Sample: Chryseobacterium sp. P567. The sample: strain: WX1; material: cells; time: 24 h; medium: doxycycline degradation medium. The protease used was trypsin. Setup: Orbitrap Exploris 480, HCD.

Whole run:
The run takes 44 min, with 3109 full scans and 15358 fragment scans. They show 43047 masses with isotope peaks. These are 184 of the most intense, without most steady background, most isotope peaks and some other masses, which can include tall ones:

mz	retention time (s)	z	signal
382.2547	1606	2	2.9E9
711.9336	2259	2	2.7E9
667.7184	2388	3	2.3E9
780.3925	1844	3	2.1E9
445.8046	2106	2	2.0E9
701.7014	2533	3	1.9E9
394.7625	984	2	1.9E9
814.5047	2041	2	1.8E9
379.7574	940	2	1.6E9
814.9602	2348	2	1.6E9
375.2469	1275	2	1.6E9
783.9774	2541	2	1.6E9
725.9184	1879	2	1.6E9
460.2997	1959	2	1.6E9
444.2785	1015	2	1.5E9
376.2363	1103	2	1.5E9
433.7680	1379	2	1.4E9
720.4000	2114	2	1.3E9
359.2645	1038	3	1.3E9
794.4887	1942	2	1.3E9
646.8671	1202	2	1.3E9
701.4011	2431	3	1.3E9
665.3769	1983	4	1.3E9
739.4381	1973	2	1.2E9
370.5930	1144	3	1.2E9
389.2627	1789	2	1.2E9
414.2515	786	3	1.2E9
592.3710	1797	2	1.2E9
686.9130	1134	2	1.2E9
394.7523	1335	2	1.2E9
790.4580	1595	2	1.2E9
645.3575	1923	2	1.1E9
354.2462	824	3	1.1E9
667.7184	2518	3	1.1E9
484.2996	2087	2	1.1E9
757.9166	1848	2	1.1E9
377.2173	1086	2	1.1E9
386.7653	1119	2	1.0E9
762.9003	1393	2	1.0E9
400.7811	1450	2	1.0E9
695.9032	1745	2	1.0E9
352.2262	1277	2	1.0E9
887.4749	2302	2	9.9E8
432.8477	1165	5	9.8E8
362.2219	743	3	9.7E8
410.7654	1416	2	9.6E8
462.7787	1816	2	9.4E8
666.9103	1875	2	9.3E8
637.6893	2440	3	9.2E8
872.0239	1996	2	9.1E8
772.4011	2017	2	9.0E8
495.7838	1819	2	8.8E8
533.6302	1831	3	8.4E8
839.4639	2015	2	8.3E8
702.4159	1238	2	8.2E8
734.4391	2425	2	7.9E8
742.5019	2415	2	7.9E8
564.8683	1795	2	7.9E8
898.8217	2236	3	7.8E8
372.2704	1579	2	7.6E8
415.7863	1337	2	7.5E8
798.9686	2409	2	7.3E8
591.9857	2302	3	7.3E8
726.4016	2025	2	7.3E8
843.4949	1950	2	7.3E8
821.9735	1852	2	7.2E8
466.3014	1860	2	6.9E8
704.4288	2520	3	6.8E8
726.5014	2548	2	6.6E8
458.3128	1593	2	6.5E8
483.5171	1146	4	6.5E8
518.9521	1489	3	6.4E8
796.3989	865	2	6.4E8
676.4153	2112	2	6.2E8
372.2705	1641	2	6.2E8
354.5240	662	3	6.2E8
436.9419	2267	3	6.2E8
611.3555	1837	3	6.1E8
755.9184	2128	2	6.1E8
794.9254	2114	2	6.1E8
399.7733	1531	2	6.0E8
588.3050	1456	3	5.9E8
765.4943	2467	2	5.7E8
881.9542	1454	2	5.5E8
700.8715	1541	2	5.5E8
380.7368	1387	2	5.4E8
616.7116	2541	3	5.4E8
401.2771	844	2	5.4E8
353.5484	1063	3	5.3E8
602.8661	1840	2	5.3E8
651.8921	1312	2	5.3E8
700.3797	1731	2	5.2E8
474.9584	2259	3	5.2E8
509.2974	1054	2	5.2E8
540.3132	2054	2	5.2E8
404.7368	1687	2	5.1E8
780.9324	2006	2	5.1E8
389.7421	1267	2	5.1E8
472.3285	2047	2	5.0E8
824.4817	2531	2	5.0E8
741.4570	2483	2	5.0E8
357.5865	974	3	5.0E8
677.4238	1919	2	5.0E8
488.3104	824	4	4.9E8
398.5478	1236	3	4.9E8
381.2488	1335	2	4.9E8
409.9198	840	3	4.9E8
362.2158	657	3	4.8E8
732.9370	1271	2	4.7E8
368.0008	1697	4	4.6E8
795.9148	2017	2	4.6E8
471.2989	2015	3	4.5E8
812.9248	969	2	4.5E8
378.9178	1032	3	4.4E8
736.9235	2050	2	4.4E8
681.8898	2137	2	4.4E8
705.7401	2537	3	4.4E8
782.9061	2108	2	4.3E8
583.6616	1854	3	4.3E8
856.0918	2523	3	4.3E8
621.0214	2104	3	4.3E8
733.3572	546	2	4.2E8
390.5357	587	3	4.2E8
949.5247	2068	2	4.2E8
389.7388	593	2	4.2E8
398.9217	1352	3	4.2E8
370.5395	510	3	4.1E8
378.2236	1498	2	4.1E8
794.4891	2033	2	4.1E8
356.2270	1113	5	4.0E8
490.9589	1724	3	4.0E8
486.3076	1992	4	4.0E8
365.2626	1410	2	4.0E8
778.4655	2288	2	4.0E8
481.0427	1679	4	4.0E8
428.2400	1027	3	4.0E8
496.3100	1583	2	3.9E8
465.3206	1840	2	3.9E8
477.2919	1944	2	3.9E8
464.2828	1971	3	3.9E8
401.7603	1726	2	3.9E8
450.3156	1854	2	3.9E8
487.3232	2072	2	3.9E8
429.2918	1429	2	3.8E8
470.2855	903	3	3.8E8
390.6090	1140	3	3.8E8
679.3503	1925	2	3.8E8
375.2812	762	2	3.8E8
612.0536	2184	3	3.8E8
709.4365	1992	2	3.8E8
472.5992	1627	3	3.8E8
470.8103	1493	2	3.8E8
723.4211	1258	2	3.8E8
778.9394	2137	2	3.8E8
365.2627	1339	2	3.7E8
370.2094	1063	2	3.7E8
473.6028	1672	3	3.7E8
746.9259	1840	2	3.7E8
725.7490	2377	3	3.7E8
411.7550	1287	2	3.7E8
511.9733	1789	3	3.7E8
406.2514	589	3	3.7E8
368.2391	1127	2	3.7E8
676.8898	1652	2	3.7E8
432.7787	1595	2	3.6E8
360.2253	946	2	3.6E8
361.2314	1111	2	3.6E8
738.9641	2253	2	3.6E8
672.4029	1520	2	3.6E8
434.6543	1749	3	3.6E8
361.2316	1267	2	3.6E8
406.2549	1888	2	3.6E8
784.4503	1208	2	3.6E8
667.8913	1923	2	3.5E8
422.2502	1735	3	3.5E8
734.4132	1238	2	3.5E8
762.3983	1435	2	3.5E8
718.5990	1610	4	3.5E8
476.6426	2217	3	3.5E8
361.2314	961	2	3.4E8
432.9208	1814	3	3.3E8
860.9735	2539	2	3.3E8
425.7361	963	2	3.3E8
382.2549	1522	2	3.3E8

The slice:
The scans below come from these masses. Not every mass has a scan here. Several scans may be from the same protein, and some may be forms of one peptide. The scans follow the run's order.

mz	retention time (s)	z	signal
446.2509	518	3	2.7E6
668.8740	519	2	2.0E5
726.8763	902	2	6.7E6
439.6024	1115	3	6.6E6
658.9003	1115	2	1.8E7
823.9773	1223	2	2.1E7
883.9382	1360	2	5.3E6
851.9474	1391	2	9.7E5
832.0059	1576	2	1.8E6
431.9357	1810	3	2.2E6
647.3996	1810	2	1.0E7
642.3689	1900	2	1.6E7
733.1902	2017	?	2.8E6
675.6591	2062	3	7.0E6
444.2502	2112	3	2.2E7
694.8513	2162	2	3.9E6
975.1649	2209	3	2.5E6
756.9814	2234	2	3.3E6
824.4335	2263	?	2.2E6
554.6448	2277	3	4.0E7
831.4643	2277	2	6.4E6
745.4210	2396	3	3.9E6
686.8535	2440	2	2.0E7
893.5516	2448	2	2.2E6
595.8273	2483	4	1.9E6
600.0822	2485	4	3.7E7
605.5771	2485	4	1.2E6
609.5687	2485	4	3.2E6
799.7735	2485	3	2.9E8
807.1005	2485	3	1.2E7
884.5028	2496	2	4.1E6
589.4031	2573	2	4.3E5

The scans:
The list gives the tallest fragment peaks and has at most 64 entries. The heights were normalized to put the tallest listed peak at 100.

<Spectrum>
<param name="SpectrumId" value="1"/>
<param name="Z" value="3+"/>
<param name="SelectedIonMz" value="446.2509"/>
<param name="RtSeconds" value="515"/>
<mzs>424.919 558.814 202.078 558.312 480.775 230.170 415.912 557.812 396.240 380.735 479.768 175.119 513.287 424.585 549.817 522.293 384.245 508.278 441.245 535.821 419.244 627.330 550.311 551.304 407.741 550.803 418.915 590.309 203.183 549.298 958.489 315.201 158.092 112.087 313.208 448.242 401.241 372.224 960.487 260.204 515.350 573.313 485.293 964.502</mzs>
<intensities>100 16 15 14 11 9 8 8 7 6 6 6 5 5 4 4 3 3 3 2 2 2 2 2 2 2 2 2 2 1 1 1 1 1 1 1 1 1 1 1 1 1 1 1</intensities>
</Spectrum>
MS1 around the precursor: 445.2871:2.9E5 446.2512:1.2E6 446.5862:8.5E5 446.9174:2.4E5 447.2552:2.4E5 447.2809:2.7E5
Top candidate: (tmt)-M(ox)AENNK(tmt)R - 90%
Labelled peaks:
imm R-17	112.087
y1-17	158.092
y1	175.119
tag ion	230.170
y3-17^2	315.201
y4-17^2	372.224
y4^2	380.735
b2-64	384.245
prec-64^3	424.919
b2	448.242
y6^2	480.775
b3-64	513.287
y2-17	515.350
a3	549.298
b6-17^2	573.313
b4-64	627.330

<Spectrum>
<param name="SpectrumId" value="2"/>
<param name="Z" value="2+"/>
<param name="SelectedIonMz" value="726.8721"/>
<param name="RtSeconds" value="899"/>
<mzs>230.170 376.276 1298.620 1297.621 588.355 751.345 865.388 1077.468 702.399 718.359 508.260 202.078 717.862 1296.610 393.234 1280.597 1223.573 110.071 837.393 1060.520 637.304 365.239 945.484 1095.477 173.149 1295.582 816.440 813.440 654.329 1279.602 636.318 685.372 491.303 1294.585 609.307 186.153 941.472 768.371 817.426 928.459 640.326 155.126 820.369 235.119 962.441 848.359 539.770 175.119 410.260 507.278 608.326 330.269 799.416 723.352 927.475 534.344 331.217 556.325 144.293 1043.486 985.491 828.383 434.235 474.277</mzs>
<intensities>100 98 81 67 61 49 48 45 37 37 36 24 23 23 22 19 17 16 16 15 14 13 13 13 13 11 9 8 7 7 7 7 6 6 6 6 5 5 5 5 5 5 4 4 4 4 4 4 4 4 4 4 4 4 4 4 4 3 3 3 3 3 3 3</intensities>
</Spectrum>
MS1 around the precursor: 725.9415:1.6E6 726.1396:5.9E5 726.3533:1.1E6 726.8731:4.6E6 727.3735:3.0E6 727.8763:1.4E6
Top candidate: (tmt)-YN(deam)ENNPDK(tmt) - 99%
Labelled peaks:
tag ion	230.170
a1	365.239
y1	376.276
b1	393.234
y2-17	474.277
y2	491.303
b2	508.260
y3	588.355
a3	609.307
b3	637.304
y4-17	685.372
y4	702.399
prec-18^2	717.862
prec-17^2	718.359
a4	723.352
b4	751.345
y5-17	799.416
y5	816.440
a5	837.393
b5-17	848.359
b5	865.388
y6-18	927.475
y6-17	928.459
y6	945.484
b6	962.441
y7-17	1043.486
y7	1060.520
b7	1077.468

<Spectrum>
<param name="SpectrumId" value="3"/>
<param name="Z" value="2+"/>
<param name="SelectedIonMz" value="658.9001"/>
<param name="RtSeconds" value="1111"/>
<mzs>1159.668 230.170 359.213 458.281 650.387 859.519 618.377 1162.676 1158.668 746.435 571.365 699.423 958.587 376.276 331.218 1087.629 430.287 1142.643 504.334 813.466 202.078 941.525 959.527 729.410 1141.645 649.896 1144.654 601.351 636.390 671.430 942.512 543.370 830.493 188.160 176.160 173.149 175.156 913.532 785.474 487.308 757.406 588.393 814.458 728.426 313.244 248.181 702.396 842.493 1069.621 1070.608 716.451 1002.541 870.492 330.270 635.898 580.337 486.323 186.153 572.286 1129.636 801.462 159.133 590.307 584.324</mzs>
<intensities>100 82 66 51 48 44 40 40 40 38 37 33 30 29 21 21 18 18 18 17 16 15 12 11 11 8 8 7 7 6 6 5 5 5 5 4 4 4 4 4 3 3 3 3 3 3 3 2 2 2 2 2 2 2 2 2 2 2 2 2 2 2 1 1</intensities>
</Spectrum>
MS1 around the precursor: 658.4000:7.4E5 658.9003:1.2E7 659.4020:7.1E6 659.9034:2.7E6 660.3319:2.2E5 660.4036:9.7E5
Top candidate: (tmt)-EVLQNQK(tmt) - 99%
Labelled peaks:
tag ion	230.170
a1	331.218
b1	359.213
y1	376.276
a2	430.287
b2	458.281
y2-18	486.323
y2-17	487.308
y2	504.334
a3	543.370
b3	571.365
y3-17	601.351
y3	618.377
prec-18^2	649.896
prec-17^2	650.387
a4	671.430
b4	699.423
y4-18	728.426
y4-17	729.410
y4	746.435
a5	785.474
b5	813.466
y5-17	842.493
y5	859.519
a6	913.532
b6	941.525
y6	958.587

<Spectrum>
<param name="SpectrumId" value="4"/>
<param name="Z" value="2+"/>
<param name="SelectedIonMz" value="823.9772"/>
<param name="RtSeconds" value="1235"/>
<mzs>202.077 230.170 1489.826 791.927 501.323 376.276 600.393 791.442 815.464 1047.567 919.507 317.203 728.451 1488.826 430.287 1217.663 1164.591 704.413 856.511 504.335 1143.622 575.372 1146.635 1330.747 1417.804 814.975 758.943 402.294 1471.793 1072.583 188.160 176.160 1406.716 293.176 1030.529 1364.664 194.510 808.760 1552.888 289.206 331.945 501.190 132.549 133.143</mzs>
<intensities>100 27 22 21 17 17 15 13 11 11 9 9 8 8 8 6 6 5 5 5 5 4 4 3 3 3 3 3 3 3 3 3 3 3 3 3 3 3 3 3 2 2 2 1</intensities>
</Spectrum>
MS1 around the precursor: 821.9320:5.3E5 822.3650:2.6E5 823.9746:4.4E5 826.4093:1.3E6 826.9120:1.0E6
Top candidate: (tmt)-SLAVQQSEAQK(tmt) - 99%
Labelled peaks:
tag ion	230.170
a1	289.206
b1	317.203
y1	376.276
a2	402.294
b2	430.287
b3	501.323
y2	504.335
y3	575.372
b4	600.393
y4	704.413
b5	728.451
y5	791.442
prec-18^2	814.975
prec-17^2	815.464
b6	856.511
y6	919.507
y7-17	1030.529
y7	1047.567
b8	1072.583
b9	1143.622
y8	1146.635
y9	1217.663
y10	1330.747

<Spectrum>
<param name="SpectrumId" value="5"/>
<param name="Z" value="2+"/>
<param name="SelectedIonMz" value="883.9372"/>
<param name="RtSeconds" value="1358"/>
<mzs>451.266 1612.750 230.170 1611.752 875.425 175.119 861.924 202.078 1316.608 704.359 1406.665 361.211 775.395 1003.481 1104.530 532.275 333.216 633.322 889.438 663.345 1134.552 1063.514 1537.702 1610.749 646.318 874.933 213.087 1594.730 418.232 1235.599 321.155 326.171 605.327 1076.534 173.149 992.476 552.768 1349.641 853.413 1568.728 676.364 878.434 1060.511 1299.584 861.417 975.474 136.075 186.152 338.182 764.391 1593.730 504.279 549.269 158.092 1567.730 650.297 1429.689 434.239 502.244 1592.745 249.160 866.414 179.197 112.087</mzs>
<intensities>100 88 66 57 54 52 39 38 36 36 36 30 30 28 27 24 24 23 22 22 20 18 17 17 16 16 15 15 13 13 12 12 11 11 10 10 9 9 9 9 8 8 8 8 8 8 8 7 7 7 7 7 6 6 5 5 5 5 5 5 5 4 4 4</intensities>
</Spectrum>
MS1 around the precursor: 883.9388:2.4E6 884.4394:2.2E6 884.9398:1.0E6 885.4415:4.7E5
Top candidate: (tmt)-MGNTAANNTPDLYR - 99%
Labelled peaks:
imm R-17	112.087
imm Y	136.075
y1-17	158.092
y1	175.119
int PD	213.087
tag ion	230.170
y2-17	321.155
int PDL	326.171
a1	333.216
y2	338.182
b1	361.211
b2	418.232
y3-17	434.239
y3	451.266
a3	504.279
b3	532.275
y4-17	549.269
a4	605.327
b4	633.322
y5-17	646.318
y5	663.345
a5	676.364
b5	704.359
y6	764.391
b6	775.395
prec-18^2	874.933
prec-17^2	875.425
y7	878.434
b7	889.438
y8	992.476
b8	1003.481
y9	1063.514
a9	1076.534
b9	1104.530
y10	1134.552
y11	1235.599
b11-17	1299.584
b11	1316.608
y12	1349.641
y13	1406.665
b12	1429.689
b13	1592.745

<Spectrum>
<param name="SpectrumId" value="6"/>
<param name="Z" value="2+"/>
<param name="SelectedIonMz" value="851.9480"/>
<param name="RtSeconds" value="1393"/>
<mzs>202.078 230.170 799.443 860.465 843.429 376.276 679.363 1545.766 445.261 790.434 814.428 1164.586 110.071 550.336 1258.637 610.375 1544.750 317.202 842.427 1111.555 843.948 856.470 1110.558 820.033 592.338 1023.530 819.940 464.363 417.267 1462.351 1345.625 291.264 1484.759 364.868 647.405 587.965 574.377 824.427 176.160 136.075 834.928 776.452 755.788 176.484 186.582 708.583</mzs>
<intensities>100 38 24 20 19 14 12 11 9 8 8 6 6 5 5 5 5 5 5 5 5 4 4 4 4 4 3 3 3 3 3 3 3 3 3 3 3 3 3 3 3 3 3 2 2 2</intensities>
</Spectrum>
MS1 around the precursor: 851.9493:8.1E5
Top candidate: (tmt)-SQFSYPNGSEK(tmt) as its M+1 isotope - 99%
Labelled peaks:
imm Y	136.075
tag ion	230.170
b1	317.202
y1	376.276
a2	417.267
b2	445.261
b3	592.338
b4	679.363
a5	814.428
b5	842.427
b5 13C	843.429
y6	860.465
y7	1023.530
b8	1110.558
b8 13C	1111.555

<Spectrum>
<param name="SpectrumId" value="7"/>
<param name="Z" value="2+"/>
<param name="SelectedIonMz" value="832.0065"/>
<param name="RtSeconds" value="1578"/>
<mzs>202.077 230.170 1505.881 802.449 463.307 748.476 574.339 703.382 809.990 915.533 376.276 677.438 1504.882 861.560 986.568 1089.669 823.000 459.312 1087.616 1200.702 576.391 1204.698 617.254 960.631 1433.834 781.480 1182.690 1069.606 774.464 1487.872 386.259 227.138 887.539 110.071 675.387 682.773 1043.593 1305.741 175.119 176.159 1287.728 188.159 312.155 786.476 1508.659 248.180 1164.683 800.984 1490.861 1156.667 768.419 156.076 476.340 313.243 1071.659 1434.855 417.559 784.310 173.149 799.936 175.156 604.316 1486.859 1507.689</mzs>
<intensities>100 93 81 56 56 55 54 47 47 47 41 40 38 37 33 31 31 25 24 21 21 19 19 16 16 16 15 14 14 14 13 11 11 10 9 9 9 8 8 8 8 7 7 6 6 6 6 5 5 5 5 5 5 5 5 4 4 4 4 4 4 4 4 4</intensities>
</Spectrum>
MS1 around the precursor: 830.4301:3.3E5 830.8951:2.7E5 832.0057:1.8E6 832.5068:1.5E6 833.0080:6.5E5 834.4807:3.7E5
Top candidate: TK(tmt)DEVIATISK(tmt) - 99%
Labelled peaks:
tag ion	230.170
y1	376.276
b2	459.312
y2	463.307
b3	574.339
y3	576.391
a4	675.387
y4	677.438
b4	703.382
y5	748.476
y10^2	781.480
b5	802.449
prec-18^2	823.000
y6	861.560
a6	887.539
b6	915.533
y7	960.631
b7	986.568
b8-18	1069.606
y8-18	1071.659
b8	1087.616
y8	1089.669
b9-18	1182.690
b9	1200.702
y9	1204.698
b10	1287.728

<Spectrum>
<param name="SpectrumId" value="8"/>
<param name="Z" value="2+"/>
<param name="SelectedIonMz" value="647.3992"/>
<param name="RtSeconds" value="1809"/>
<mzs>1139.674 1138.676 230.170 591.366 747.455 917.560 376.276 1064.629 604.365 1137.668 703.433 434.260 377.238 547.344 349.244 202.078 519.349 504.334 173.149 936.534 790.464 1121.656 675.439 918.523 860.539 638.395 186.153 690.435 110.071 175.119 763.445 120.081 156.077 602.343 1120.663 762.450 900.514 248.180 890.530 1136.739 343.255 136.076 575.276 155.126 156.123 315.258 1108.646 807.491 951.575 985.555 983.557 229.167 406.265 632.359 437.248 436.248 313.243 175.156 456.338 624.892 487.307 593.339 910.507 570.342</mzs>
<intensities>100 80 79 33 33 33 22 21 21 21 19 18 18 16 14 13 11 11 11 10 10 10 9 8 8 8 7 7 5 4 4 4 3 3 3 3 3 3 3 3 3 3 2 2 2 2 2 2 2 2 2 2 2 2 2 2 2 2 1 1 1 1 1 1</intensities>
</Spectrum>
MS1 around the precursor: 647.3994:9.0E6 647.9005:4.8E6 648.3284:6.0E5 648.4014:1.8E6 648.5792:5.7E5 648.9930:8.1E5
Top candidate: (tmt)-FGLGVSQK(tmt) - 99%
Labelled peaks:
imm F	120.081
tag ion	230.170
a1	349.244
y1	376.276
b1	377.238
a2	406.265
b2	434.260
y2-17	487.307
y2	504.334
a3	519.349
b3	547.344
y3	591.366
b4	604.365
prec-18^2	638.395
a5	675.439
y4	690.435
b5	703.433
y5	747.455
b6	790.464
y6	860.539
a7	890.530
b7-18	900.514
y7	917.560
b7	918.523

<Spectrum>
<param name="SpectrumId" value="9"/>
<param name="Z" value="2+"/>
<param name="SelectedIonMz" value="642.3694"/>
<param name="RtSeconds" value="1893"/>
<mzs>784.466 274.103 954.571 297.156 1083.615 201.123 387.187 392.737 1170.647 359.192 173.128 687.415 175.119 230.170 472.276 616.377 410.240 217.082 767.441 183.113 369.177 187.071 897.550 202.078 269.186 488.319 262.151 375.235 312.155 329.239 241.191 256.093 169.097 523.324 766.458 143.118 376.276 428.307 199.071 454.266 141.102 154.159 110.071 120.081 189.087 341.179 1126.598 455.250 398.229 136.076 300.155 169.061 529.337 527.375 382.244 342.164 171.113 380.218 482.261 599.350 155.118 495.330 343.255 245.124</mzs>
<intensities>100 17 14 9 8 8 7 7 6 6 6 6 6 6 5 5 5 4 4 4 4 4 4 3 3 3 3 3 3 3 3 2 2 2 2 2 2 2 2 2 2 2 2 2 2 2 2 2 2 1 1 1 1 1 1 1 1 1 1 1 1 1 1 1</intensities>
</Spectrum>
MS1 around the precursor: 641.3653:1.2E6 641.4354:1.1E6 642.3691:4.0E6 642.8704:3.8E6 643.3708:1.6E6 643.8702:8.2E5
Top candidate: LSEGLPAQLLSR - 99%
Labelled peaks:
int PA-28	141.102
int GL-28	143.118
int EG-18	169.061
int PA	169.097
int GL	171.113
a2	173.128
y1	175.119
b2-18	183.113
int EG	187.071
int SE-28	189.087
int SE-18	199.071
b2	201.123
int SE	217.082
y2-17	245.124
int SEG-18	256.093
y2	262.151
int SEG	274.103
int PAQ	297.156
int EGL	300.155
b3-18	312.155
a4	359.192
b4-18	369.177
y3	375.235
b4	387.187
y7^2	392.737
int LPAQ	410.240
b5-18	482.261
y4	488.319
int PAQLL	523.324
y5-17	599.350
y5	616.377
y6	687.415
y7-18	766.458
y7-17	767.441
y7	784.466
y8	897.550
y9	954.571
y10	1083.615
y11	1170.647

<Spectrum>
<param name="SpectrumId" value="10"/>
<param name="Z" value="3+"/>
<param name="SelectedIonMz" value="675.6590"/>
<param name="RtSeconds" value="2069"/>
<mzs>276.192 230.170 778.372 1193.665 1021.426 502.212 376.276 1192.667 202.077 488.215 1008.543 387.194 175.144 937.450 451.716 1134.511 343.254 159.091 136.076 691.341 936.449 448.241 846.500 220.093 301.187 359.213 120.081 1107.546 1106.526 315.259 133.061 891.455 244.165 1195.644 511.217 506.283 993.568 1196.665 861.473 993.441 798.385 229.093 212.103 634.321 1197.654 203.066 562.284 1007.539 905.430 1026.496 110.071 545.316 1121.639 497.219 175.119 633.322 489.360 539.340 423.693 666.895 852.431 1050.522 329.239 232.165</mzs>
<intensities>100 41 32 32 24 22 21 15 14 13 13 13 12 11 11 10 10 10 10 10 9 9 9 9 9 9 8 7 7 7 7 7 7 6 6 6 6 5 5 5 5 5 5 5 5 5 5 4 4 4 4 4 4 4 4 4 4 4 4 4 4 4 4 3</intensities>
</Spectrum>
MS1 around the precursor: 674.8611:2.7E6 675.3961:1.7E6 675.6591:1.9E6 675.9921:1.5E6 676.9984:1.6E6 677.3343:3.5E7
Top candidate: no peptide assigned

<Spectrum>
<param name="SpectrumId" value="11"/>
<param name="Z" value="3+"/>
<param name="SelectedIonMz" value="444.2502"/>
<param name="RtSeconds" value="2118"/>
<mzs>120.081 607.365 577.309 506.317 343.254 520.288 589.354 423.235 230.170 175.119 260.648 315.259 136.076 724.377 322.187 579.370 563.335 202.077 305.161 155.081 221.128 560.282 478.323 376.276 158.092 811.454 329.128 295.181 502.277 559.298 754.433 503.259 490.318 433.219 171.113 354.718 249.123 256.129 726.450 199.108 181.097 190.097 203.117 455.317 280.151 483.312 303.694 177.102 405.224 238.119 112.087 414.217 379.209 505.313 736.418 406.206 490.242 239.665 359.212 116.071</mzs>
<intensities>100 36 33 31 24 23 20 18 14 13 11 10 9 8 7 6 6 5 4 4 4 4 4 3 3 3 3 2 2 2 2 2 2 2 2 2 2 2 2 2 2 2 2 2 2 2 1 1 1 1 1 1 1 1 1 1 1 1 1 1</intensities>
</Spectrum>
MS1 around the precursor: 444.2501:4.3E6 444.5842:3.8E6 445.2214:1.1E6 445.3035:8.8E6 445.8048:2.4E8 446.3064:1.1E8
Top candidate: (tmt)-IYTFGPTFR - 99%
Labelled peaks:
imm R-17	112.087
imm F	120.081
imm Y	136.076
int GP	155.081
y1-17	158.092
int PT-28	171.113
y1	175.119
int PT-18	181.097
int PT	199.108
y3-18^2	203.117
int TF-28	221.128
tag ion	230.170
int GPT-18	238.119
int TF	249.123
int GPT	256.129
y4^2	260.648
y5-18^2	280.151
y2-17	305.161
a1	315.259
y2	322.187
b1	343.254
y3-18	405.224
y3-17	406.206
y3	423.235
a2	478.323
y4-18	502.277
y4-17	503.259
b2	506.317
y4	520.288
y5-18	559.298
y5-17	560.282
y5	577.309
a3	579.370
b3-18	589.354
b3	607.365
y6	724.377
b4-18	736.418
b4	754.433
b5	811.454

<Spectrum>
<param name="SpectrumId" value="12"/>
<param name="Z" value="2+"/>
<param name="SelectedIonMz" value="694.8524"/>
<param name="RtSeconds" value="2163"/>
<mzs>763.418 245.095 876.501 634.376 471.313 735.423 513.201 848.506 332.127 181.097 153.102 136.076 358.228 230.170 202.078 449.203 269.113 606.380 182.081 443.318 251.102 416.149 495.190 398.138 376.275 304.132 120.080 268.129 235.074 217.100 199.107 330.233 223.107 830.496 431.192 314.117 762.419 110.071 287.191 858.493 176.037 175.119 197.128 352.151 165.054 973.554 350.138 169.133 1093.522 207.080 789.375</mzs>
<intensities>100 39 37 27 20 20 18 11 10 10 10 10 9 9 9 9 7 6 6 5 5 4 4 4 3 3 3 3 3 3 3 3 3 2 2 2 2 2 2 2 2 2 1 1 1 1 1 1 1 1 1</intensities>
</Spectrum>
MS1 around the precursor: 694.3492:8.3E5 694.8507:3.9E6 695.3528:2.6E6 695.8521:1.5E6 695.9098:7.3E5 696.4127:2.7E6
Top candidate: (tmt)-GALYELPM(ox)SY - 99%
Labelled peaks:
imm Y	136.076
y1	182.081
int M(ox)S-28	207.080
int PM(ox)-28	217.100
tag ion	230.170
int M(ox)S	235.074
int PM(ox)	245.095
y2-18	251.102
y2	269.113
b1	287.191
int PM(ox)S-18	314.117
a2	330.233
int PM(ox)S	332.127
y3-64	352.151
b2	358.228
y3-18	398.138
y3	416.149
a3	443.318
y4-64	449.203
b3	471.313
y4-18	495.190
y4	513.201
a4	606.380
b4	634.376
a5	735.423
b5	763.418
a6	848.506
b6-18	858.493
b6	876.501
b7	973.554

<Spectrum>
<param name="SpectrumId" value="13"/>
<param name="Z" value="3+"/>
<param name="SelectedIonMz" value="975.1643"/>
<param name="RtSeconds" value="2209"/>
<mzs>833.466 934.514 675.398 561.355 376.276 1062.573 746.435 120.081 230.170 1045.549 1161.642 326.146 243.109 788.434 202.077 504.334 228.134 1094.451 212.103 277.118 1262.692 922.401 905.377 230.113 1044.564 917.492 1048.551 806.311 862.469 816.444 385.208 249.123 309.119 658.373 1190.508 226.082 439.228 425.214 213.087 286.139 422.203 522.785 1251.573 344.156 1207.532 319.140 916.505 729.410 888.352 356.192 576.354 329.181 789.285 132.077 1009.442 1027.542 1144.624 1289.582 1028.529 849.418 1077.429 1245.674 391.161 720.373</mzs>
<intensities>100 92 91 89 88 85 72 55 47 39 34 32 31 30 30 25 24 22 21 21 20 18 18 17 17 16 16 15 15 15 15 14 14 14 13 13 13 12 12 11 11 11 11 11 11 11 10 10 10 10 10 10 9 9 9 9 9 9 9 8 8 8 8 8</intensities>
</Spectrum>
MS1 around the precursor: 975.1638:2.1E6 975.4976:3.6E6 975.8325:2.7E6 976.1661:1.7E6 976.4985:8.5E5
Top candidate: FENGFNNVGDIVLNQTVQTSANGQK(tmt) - 99%
Labelled peaks:
imm F	120.081
int QT-18	212.103
int LN	228.134
int QT	230.113
tag ion	230.170
int NQ	243.109
a2	249.123
b2	277.118
int GDI	286.139
int NGF	319.140
int NQT-18	326.146
int QTV	329.181
int NQT	344.156
int LNQ	356.192
y1	376.276
int VGDI	385.208
b3	391.161
y2	504.334
y8-18^2	522.785
y3	561.355
y4-17	658.373
y4	675.398
y5-17	729.410
y5	746.435
b7-17	806.311
y6-17	816.444
y6	833.466
b8-17	905.377
y7-18	916.505
y7-17	917.492
b8	922.401
y7	934.514
y8-18	1044.564
y8-17	1045.549
y8	1062.573
b10-17	1077.429
b10	1094.451
y9-17	1144.624
y9	1161.642
b11-17	1190.508
b11	1207.532
y10	1262.692
b12-17	1289.582

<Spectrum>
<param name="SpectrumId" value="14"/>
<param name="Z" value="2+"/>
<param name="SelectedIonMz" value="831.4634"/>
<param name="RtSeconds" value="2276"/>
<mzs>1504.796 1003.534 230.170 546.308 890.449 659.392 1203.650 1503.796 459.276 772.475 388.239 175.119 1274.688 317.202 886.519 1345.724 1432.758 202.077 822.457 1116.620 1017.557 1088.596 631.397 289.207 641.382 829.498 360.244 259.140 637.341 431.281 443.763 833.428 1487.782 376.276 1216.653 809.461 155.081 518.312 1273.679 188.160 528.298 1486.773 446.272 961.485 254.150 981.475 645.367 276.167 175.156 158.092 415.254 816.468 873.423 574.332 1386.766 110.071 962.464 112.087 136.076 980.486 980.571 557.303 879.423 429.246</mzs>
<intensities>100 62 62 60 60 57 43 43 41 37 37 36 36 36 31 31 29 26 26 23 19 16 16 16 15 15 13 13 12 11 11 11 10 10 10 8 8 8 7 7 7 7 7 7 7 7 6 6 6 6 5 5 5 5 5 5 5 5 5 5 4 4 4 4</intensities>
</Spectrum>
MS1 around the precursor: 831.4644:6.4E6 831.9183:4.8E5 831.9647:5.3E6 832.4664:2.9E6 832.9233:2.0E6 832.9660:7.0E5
Top candidate: (tmt)-SAASIIGGMAQGLTR - 99%
Labelled peaks:
imm R-17	112.087
y1-17	158.092
y1	175.119
tag ion	230.170
y2-17	259.140
y2	276.167
a1	289.207
b1	317.202
a2	360.244
b2	388.239
y4-17	429.246
a3	431.281
y4	446.272
b3	459.276
a4	518.312
b4-18	528.298
b4	546.308
y5-17	557.303
y5	574.332
a5	631.397
b5-18	641.382
y6	645.367
b5	659.392
b6	772.475
prec-18^2	822.457
b7	829.498
y8	833.428
y9-17	873.423
b8	886.519
y9	890.449
y10	1003.534
b9	1017.557
b10	1088.596
y11	1116.620
y12	1203.650
b11	1216.653
b12	1273.679
y13	1274.688
y14	1345.724
b13	1386.766

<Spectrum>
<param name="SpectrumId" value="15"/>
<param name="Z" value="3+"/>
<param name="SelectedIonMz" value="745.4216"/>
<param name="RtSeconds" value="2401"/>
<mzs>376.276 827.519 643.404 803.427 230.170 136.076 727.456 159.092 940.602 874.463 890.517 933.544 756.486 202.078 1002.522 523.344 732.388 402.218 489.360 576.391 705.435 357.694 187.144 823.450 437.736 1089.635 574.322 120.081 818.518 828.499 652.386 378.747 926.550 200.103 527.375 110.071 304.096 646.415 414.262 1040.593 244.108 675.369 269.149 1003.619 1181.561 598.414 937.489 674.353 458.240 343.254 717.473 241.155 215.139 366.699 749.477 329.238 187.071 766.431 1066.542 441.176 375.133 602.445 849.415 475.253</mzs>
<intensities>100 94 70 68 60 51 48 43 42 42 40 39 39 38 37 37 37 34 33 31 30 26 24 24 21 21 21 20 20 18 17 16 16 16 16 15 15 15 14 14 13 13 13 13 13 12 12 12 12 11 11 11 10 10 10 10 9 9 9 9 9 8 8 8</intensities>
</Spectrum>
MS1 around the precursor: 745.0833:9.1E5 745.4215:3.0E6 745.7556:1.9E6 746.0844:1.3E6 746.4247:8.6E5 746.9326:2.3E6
Top candidate: (tmt)-VISNIALIDENGNEFK(tmt) - 99%
Labelled peaks:
imm F	120.081
tag ion	230.170
b1	329.238
y1	376.276
y2	523.344
y3	652.386
b5	756.486
y4	766.431
y5	823.450
b6	827.519
y6	937.489
b7	940.602
y7	1066.542
y8	1181.561

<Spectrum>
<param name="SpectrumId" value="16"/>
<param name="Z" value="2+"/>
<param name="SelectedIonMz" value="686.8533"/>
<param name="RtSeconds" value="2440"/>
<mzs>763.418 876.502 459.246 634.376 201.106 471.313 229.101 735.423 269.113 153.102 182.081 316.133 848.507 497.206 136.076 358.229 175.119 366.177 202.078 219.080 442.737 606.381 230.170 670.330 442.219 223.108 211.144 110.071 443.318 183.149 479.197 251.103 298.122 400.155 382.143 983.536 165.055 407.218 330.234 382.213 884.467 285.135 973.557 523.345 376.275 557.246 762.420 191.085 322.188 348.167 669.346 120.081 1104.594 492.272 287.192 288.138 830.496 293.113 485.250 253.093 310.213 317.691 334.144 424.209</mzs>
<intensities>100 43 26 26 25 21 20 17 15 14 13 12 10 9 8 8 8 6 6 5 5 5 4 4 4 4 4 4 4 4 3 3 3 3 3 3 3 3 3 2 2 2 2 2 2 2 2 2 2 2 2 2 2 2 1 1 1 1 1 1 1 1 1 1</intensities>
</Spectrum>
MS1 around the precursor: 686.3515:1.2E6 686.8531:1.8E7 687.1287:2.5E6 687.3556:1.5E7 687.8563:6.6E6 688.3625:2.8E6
Against scan 12, the neutral mass is about 16.00 Da lighter. Shared peaks include scan 12's b2, b3, b4, b5, b6, b7, y1 and y2. Shifted by that mass: scan 12's y3 to 400.155, y4 to 497.206.
Top candidate: (tmt)-GALYELPMSY - 99%
Labelled peaks:
imm Y	136.076
y1	182.081
int LP-28	183.149
int MS-28	191.085
int PM-28	201.106
int LP	211.144
int MS	219.080
int PM	229.101
tag ion	230.170
y2-18	251.103
y2	269.113
b1	287.192
int YE	293.113
int PMS-18	298.122
int PMS	316.133
a2	330.234
b2	358.229
y3-18	382.143
y3	400.155
a3	443.318
b3	471.313
y4-18	479.197
y4	497.206
a4	606.381
b4	634.376
a5	735.423
b5	763.418
a6	848.507
b6	876.502
b7	973.557
b8	1104.594

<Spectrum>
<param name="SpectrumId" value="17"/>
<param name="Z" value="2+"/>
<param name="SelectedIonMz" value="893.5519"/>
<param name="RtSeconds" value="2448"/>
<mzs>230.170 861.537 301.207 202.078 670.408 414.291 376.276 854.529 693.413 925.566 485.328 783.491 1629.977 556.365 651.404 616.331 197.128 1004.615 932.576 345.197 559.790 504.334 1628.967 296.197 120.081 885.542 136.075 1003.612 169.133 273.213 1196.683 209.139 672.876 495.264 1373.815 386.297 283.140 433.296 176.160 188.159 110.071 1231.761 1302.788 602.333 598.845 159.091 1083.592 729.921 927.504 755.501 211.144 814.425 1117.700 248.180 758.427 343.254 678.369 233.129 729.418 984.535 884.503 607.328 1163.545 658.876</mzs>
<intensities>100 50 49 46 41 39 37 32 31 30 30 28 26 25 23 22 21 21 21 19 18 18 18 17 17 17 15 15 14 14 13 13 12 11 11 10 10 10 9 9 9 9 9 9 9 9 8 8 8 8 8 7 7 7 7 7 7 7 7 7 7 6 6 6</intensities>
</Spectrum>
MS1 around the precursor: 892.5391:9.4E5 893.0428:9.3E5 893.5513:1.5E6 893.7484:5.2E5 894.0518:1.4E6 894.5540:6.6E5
Top candidate: (tmt)-AIAANLAAPIFQK(tmt) - 99%
Labelled peaks:
imm F	120.081
int PI	211.144
tag ion	230.170
a1	273.213
b1	301.207
y1	376.276
a2	386.297
b2	414.291
b3	485.328
y2	504.334
b4	556.365
y3	651.404
b5	670.408
a6	755.501
b6	783.491
b7	854.529
y5	861.537
b8	925.566
y6	932.576
y7	1003.612
b9-18	1004.615
b10-18	1117.700

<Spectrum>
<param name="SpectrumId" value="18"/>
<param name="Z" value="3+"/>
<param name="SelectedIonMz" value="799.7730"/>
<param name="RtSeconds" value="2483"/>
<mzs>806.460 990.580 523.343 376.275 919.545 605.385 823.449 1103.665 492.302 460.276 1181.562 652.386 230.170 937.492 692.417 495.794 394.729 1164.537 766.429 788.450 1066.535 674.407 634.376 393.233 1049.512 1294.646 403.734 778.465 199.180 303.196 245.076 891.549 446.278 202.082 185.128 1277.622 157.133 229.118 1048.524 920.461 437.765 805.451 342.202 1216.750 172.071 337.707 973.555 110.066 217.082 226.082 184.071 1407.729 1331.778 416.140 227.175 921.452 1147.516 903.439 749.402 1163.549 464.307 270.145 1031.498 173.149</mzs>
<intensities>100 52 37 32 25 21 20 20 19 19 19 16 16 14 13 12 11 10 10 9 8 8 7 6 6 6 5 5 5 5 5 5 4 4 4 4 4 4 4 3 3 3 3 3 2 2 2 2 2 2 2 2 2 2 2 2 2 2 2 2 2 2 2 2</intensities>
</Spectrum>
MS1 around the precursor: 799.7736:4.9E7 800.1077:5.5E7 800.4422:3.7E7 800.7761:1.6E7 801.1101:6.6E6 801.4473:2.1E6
Compared with scan 15, this peptide measures about 163.05 Da heavier. Recurring here: that scan's y1, y2, y3, y4, y5, y6, y7 and y8. Shifted by that mass: that scan's b1 to 492.302 (b2 here), b5 to 919.545 (b6 here), b6 to 990.580 (b7 here), b7 to 1103.665 (b8 here).
Top candidate: (tmt)-YVISNIALIDENGNEFK(tmt) - 99%
Labelled peaks:
int IA-28	157.133
int NG	172.071
int SN-18	184.071
int IA	185.128
int LI-28	199.180
int SN	202.082
int DE-28	217.082
int LI	227.175
int ID	229.118
tag ion	230.170
int DE	245.076
int LID	342.202
y1	376.275
b1	393.233
int DENG	416.140
a2	464.307
b2	492.302
y2	523.343
b3	605.385
y3-18	634.376
y3	652.386
b4-18	674.407
b4	692.417
y4-17	749.402
y4	766.429
a5	778.465
b5-18	788.450
b5	806.460
y5	823.449
a6	891.549
b6	919.545
y6-17	920.461
y6	937.492
b7-17	973.555
b7	990.580
y7-18	1048.524
y7-17	1049.512
y7	1066.535
b8	1103.665
y8-18	1163.549
y8-17	1164.537
y8	1181.562
b9	1216.750
y9-17	1277.622
y9	1294.646
b10	1331.778
y10	1407.729

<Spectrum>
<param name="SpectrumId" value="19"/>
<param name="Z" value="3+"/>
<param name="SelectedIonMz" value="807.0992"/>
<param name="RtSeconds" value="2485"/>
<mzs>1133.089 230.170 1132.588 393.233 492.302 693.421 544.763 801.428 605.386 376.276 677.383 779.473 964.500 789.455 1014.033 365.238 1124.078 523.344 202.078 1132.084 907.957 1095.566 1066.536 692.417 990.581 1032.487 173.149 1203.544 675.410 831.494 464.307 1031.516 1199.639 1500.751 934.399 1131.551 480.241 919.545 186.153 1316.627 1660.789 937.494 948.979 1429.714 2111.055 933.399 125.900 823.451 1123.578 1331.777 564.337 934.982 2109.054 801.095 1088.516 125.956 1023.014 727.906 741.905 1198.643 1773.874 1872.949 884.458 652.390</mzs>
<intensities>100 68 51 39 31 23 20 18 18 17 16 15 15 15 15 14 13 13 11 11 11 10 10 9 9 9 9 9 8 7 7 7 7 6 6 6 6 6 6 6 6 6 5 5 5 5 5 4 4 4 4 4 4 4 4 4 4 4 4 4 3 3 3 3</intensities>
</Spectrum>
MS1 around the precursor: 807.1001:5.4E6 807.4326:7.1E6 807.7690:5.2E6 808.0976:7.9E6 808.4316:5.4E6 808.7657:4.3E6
Compared with scan 18, the neutral mass is about 21.98 Da heavier. The peaks in common include that scan's b6, b7, b10, y1, y2, y3, y5 and y6. Moved by the same mass: that scan's y7 to 1088.516, y8 to 1203.544, y9 to 1316.627, y10 to 1429.714.
Top candidate: (tmt)-YVISNIALIDENGNEFK(tmt) with a sodium ion in place of a proton (+21.982 Da) (unlocalised) - 90%
Labelled peaks:
tag ion	230.170
a1	365.238
y1	376.276
b1	393.233
a2	464.307
b2	492.302
y2	523.344
y7^2	544.763
b3	605.386
y3	652.390
b4	692.417
prec-18^3	801.095
prec-17^3	801.428
y5	823.451
y14^2	907.957
b6	919.545
y6	937.494
y15^2	964.500
b7	990.581
y16^2	1014.033
y7	1088.516
y8	1203.544
y9	1316.627
b10	1331.777
y10	1429.714
y11	1500.751

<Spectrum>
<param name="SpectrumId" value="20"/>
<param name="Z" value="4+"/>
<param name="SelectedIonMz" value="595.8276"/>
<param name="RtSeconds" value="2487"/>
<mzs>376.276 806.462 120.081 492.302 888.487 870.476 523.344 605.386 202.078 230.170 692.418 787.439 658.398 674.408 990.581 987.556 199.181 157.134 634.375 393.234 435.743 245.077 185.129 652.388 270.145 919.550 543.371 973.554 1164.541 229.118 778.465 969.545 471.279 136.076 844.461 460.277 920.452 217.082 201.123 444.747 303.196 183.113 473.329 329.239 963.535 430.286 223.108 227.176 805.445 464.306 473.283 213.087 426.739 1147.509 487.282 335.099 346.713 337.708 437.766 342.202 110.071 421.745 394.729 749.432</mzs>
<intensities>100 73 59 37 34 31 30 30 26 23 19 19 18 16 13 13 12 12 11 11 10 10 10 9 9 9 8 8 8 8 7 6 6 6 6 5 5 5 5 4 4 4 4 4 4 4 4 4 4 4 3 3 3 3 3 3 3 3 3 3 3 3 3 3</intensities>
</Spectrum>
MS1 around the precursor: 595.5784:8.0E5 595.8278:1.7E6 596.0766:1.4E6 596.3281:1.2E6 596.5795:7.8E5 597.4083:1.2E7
Top candidate: (tmt)-YVISNIALIDEN(-nh3)GNEFK(tmt) - 45%; else (tmt)-YVISNIALIDENGN(-nh3)EFK(tmt) - 25%
Too few site-determining ions to place the modification firmly.
Labelled peaks (first sequence):
imm F	120.081
imm Y	136.076
int IA-28	157.134
int IS-18	183.113
int IA	185.129
int LI-28	199.181
int IS	201.123
int DE-28	217.082
int LI	227.176
int ID	229.118
tag ion	230.170
int DE	245.077
int LID	342.202
y1	376.276
b1	393.234
a2	464.306
b2	492.302
y2	523.344
b3	605.386
y3-18	634.375
y3	652.388
b4-18	674.408
b4	692.418
a5	778.465
y5-18	805.445
b5	806.462
b6	919.550
b7-17	973.554
b7	990.581
y8-17	1147.509
y8	1164.541

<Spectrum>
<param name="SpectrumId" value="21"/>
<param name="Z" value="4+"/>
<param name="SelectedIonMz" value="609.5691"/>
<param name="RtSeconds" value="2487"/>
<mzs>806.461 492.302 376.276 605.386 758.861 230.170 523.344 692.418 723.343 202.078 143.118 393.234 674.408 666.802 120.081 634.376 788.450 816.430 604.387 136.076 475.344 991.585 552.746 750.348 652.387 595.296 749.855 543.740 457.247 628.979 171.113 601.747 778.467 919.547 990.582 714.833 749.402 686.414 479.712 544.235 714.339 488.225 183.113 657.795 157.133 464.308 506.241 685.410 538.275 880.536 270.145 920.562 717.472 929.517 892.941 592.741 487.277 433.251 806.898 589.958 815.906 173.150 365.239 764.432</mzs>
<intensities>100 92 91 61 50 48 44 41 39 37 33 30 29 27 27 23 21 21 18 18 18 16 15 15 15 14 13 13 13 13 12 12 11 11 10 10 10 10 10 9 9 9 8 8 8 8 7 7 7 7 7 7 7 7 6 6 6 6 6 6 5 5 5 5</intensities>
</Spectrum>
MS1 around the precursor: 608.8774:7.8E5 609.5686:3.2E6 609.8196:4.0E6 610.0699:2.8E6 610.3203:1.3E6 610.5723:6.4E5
Relative to scan 18, the neutral mass is about 37.95 Da heavier. The peaks in common include scan 18's b3, b4, b5, b6, b7, y1, y2 and y3.
Top candidate: (tmt)-YVISNIALIDENGNEFK(tmt) with a calcium ion in place of two protons (+37.947 Da); the site is not settled - 90%
Labelled peaks:
imm F	120.081
imm Y	136.076
tag ion	230.170
a1	365.239
y1	376.276
b1	393.234
a2	464.308
b2	492.302
y2	523.344
y7-18^2	543.740
y7-17^2	544.235
y7^2	552.746
y8-17^2	601.747
b3	605.386
y3-18	634.376
y3	652.387
y9-18^2	657.795
y9^2	666.802
b4-18	674.408
b4	692.418
y10-18^2	714.339
y10-17^2	714.833
y10^2	723.343
y4-17	749.402
y11-18^2	749.855
y11-17^2	750.348
y11^2	758.861
a5	778.467
b5-18	788.450
b5	806.461
y12-17^2	806.898
b6	919.547
b7	990.582

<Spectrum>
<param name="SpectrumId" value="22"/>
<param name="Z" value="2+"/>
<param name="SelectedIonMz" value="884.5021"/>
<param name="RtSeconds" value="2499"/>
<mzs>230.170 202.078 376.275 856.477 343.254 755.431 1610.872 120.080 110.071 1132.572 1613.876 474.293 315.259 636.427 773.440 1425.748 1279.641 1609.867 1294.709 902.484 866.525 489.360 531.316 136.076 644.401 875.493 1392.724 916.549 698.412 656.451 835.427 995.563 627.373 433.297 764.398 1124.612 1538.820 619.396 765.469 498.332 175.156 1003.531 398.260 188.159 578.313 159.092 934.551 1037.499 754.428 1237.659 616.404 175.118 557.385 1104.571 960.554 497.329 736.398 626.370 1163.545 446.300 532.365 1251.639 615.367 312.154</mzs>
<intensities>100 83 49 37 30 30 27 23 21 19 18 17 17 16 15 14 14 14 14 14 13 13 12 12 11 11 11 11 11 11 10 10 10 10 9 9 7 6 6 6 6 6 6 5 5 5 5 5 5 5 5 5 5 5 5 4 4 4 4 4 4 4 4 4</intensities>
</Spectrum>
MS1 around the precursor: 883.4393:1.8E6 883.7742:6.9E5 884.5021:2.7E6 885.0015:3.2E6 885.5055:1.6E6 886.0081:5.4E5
Top candidate: (tmt)-LMGLEETEFLK(tmt) - 99%
Labelled peaks:
imm F	120.080
tag ion	230.170
a1	315.259
b1	343.254
y1	376.275
a2	446.300
b2	474.293
y2	489.360
b3	531.316
a4	616.404
y3-17	619.396
y3	636.427
b4	644.401
b5-18	755.431
y4	765.469
b5	773.440
y5	866.525
prec-18^2	875.493
b6	902.484
y6	995.563
b7	1003.531
y7	1124.612
b8	1132.572
b9	1279.641
y9	1294.709
b10	1392.724
y10	1425.748

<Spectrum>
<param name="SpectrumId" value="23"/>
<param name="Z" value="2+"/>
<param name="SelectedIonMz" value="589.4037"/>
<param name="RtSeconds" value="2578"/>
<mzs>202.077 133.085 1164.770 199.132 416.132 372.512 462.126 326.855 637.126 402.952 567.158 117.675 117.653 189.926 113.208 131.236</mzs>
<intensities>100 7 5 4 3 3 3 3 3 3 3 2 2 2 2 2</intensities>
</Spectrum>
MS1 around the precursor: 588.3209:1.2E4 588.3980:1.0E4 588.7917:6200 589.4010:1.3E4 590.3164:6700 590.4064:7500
Top candidate: no reliable match

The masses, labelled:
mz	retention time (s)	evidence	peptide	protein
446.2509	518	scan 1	(tmt)-M(ox)AENNK(tmt)R	VWA domain-containing protein (A0A411DND8)
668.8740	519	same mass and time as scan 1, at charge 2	(tmt)-M(ox)AENNK(tmt)R	VWA domain-containing protein (A0A411DND8)
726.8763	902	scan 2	(tmt)-YN(deam)ENNPDK(tmt)	Copper-binding protein MbnP-like domain-containing protein (A0A411DNM6)
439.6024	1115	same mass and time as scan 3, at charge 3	(tmt)-EVLQNQK(tmt)	TolC family protein (A0A411DII2)
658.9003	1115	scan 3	(tmt)-EVLQNQK(tmt)	TolC family protein (A0A411DII2)
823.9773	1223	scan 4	(tmt)-SLAVQQSEAQK(tmt)	TolC family protein (A0A411DRT3)
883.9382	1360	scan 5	(tmt)-MGNTAANNTPDLYR	Copper-binding protein MbnP-like domain-containing protein (A0A411DNM6)
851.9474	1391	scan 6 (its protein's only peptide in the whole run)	(tmt)-SQFSYPNGSEK(tmt) as its M+1 isotope	DUF4013 domain-containing protein (A0A411DNA4) (rests on one peptide)
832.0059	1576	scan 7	TK(tmt)DEVIATISK(tmt)	TolC family protein (A0A411DII2)
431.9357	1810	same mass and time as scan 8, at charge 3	(tmt)-FGLGVSQK(tmt)	Copper-binding protein MbnP-like domain-containing protein (A0A411DNM6)
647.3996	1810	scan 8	(tmt)-FGLGVSQK(tmt)	Copper-binding protein MbnP-like domain-containing protein (A0A411DNM6)
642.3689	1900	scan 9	LSEGLPAQLLSR	TolC family protein (A0A411DRT3)
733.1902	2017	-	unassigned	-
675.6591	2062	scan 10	unassigned	-
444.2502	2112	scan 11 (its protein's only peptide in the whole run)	(tmt)-IYTFGPTFR	asnS (rests on one peptide)
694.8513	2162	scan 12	(tmt)-GALYELPM(ox)SY	VWA domain-containing protein (A0A411DND8)
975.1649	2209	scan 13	FENGFNNVGDIVLNQTVQTSANGQK(tmt)	Copper-binding protein MbnP-like domain-containing protein (A0A411DNM6)
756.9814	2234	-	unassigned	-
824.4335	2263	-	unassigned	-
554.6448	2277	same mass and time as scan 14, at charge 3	(tmt)-SAASIIGGMAQGLTR	uppP
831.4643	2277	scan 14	(tmt)-SAASIIGGMAQGLTR	uppP
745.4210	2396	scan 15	(tmt)-VISNIALIDENGNEFK(tmt)	Copper-binding protein MbnP-like domain-containing protein (A0A411DNM6)
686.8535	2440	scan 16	(tmt)-GALYELPMSY	VWA domain-containing protein (A0A411DND8)
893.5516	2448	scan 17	(tmt)-AIAANLAAPIFQK(tmt)	TolC family protein (A0A411DRT3)
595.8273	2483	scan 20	(tmt)-YVISNIALIDEN(-nh3)GNEFK(tmt) (only a guess)	Copper-binding protein MbnP-like domain-containing protein (A0A411DNM6), if the peptide is right
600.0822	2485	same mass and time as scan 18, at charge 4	(tmt)-YVISNIALIDENGNEFK(tmt)	Copper-binding protein MbnP-like domain-containing protein (A0A411DNM6)
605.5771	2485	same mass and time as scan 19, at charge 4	(tmt)-YVISNIALIDENGNEFK(tmt) + a sodium ion in place of a proton (+21.982 Da) (site open)	Copper-binding protein MbnP-like domain-containing protein (A0A411DNM6)
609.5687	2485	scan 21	(tmt)-YVISNIALIDENGNEFK(tmt) and a calcium ion in place of two protons (+37.947 Da), position not fixed by the fragments	Copper-binding protein MbnP-like domain-containing protein (A0A411DNM6)
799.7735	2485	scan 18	(tmt)-YVISNIALIDENGNEFK(tmt)	Copper-binding protein MbnP-like domain-containing protein (A0A411DNM6)
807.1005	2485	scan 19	(tmt)-YVISNIALIDENGNEFK(tmt) plus a sodium ion in place of a proton (+21.982 Da), site not determined	Copper-binding protein MbnP-like domain-containing protein (A0A411DNM6)
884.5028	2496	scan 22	(tmt)-LMGLEETEFLK(tmt)	uppP
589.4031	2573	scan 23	unassigned	-

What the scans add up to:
- Scans 1, 12 and 16: 2 peptides of VWA domain-containing protein (EU348_11680, A0A411DND8, Chryseobacterium indologenes). These scans cover residues 192-198 and 703-712 of its 801 residues.
- Scans 2, 5, 8, 13, 15, 18, 19 and 21: 6 peptides of Copper-binding protein MbnP-like domain-containing protein (EU348_12590, A0A411DNM6, Chryseobacterium indologenes). These scans cover residues 43-67, 75-99, 131-138 and 192-205 of its 276 residues. Scan 20 may belong here too.
- Scans 3 and 7: 2 peptides of TolC family protein (EU348_02915, A0A411DII2, Chryseobacterium indologenes). These scans cover residues 147-157 and 366-372 of its 472 residues.
- Scans 4, 9 and 17: 3 peptides of TolC family protein (EU348_18555, A0A411DRT3, Chryseobacterium indologenes). These scans cover residues 222-232, 279-290 and 345-357 of its 471 residues.
- Scans 14 and 22: 2 peptides of Undecaprenyl-diphosphatase (uppP, A0A5R9PND4, Chryseobacterium indologenes). These scans cover residues 33-43 and 157-171 of its 272 residues.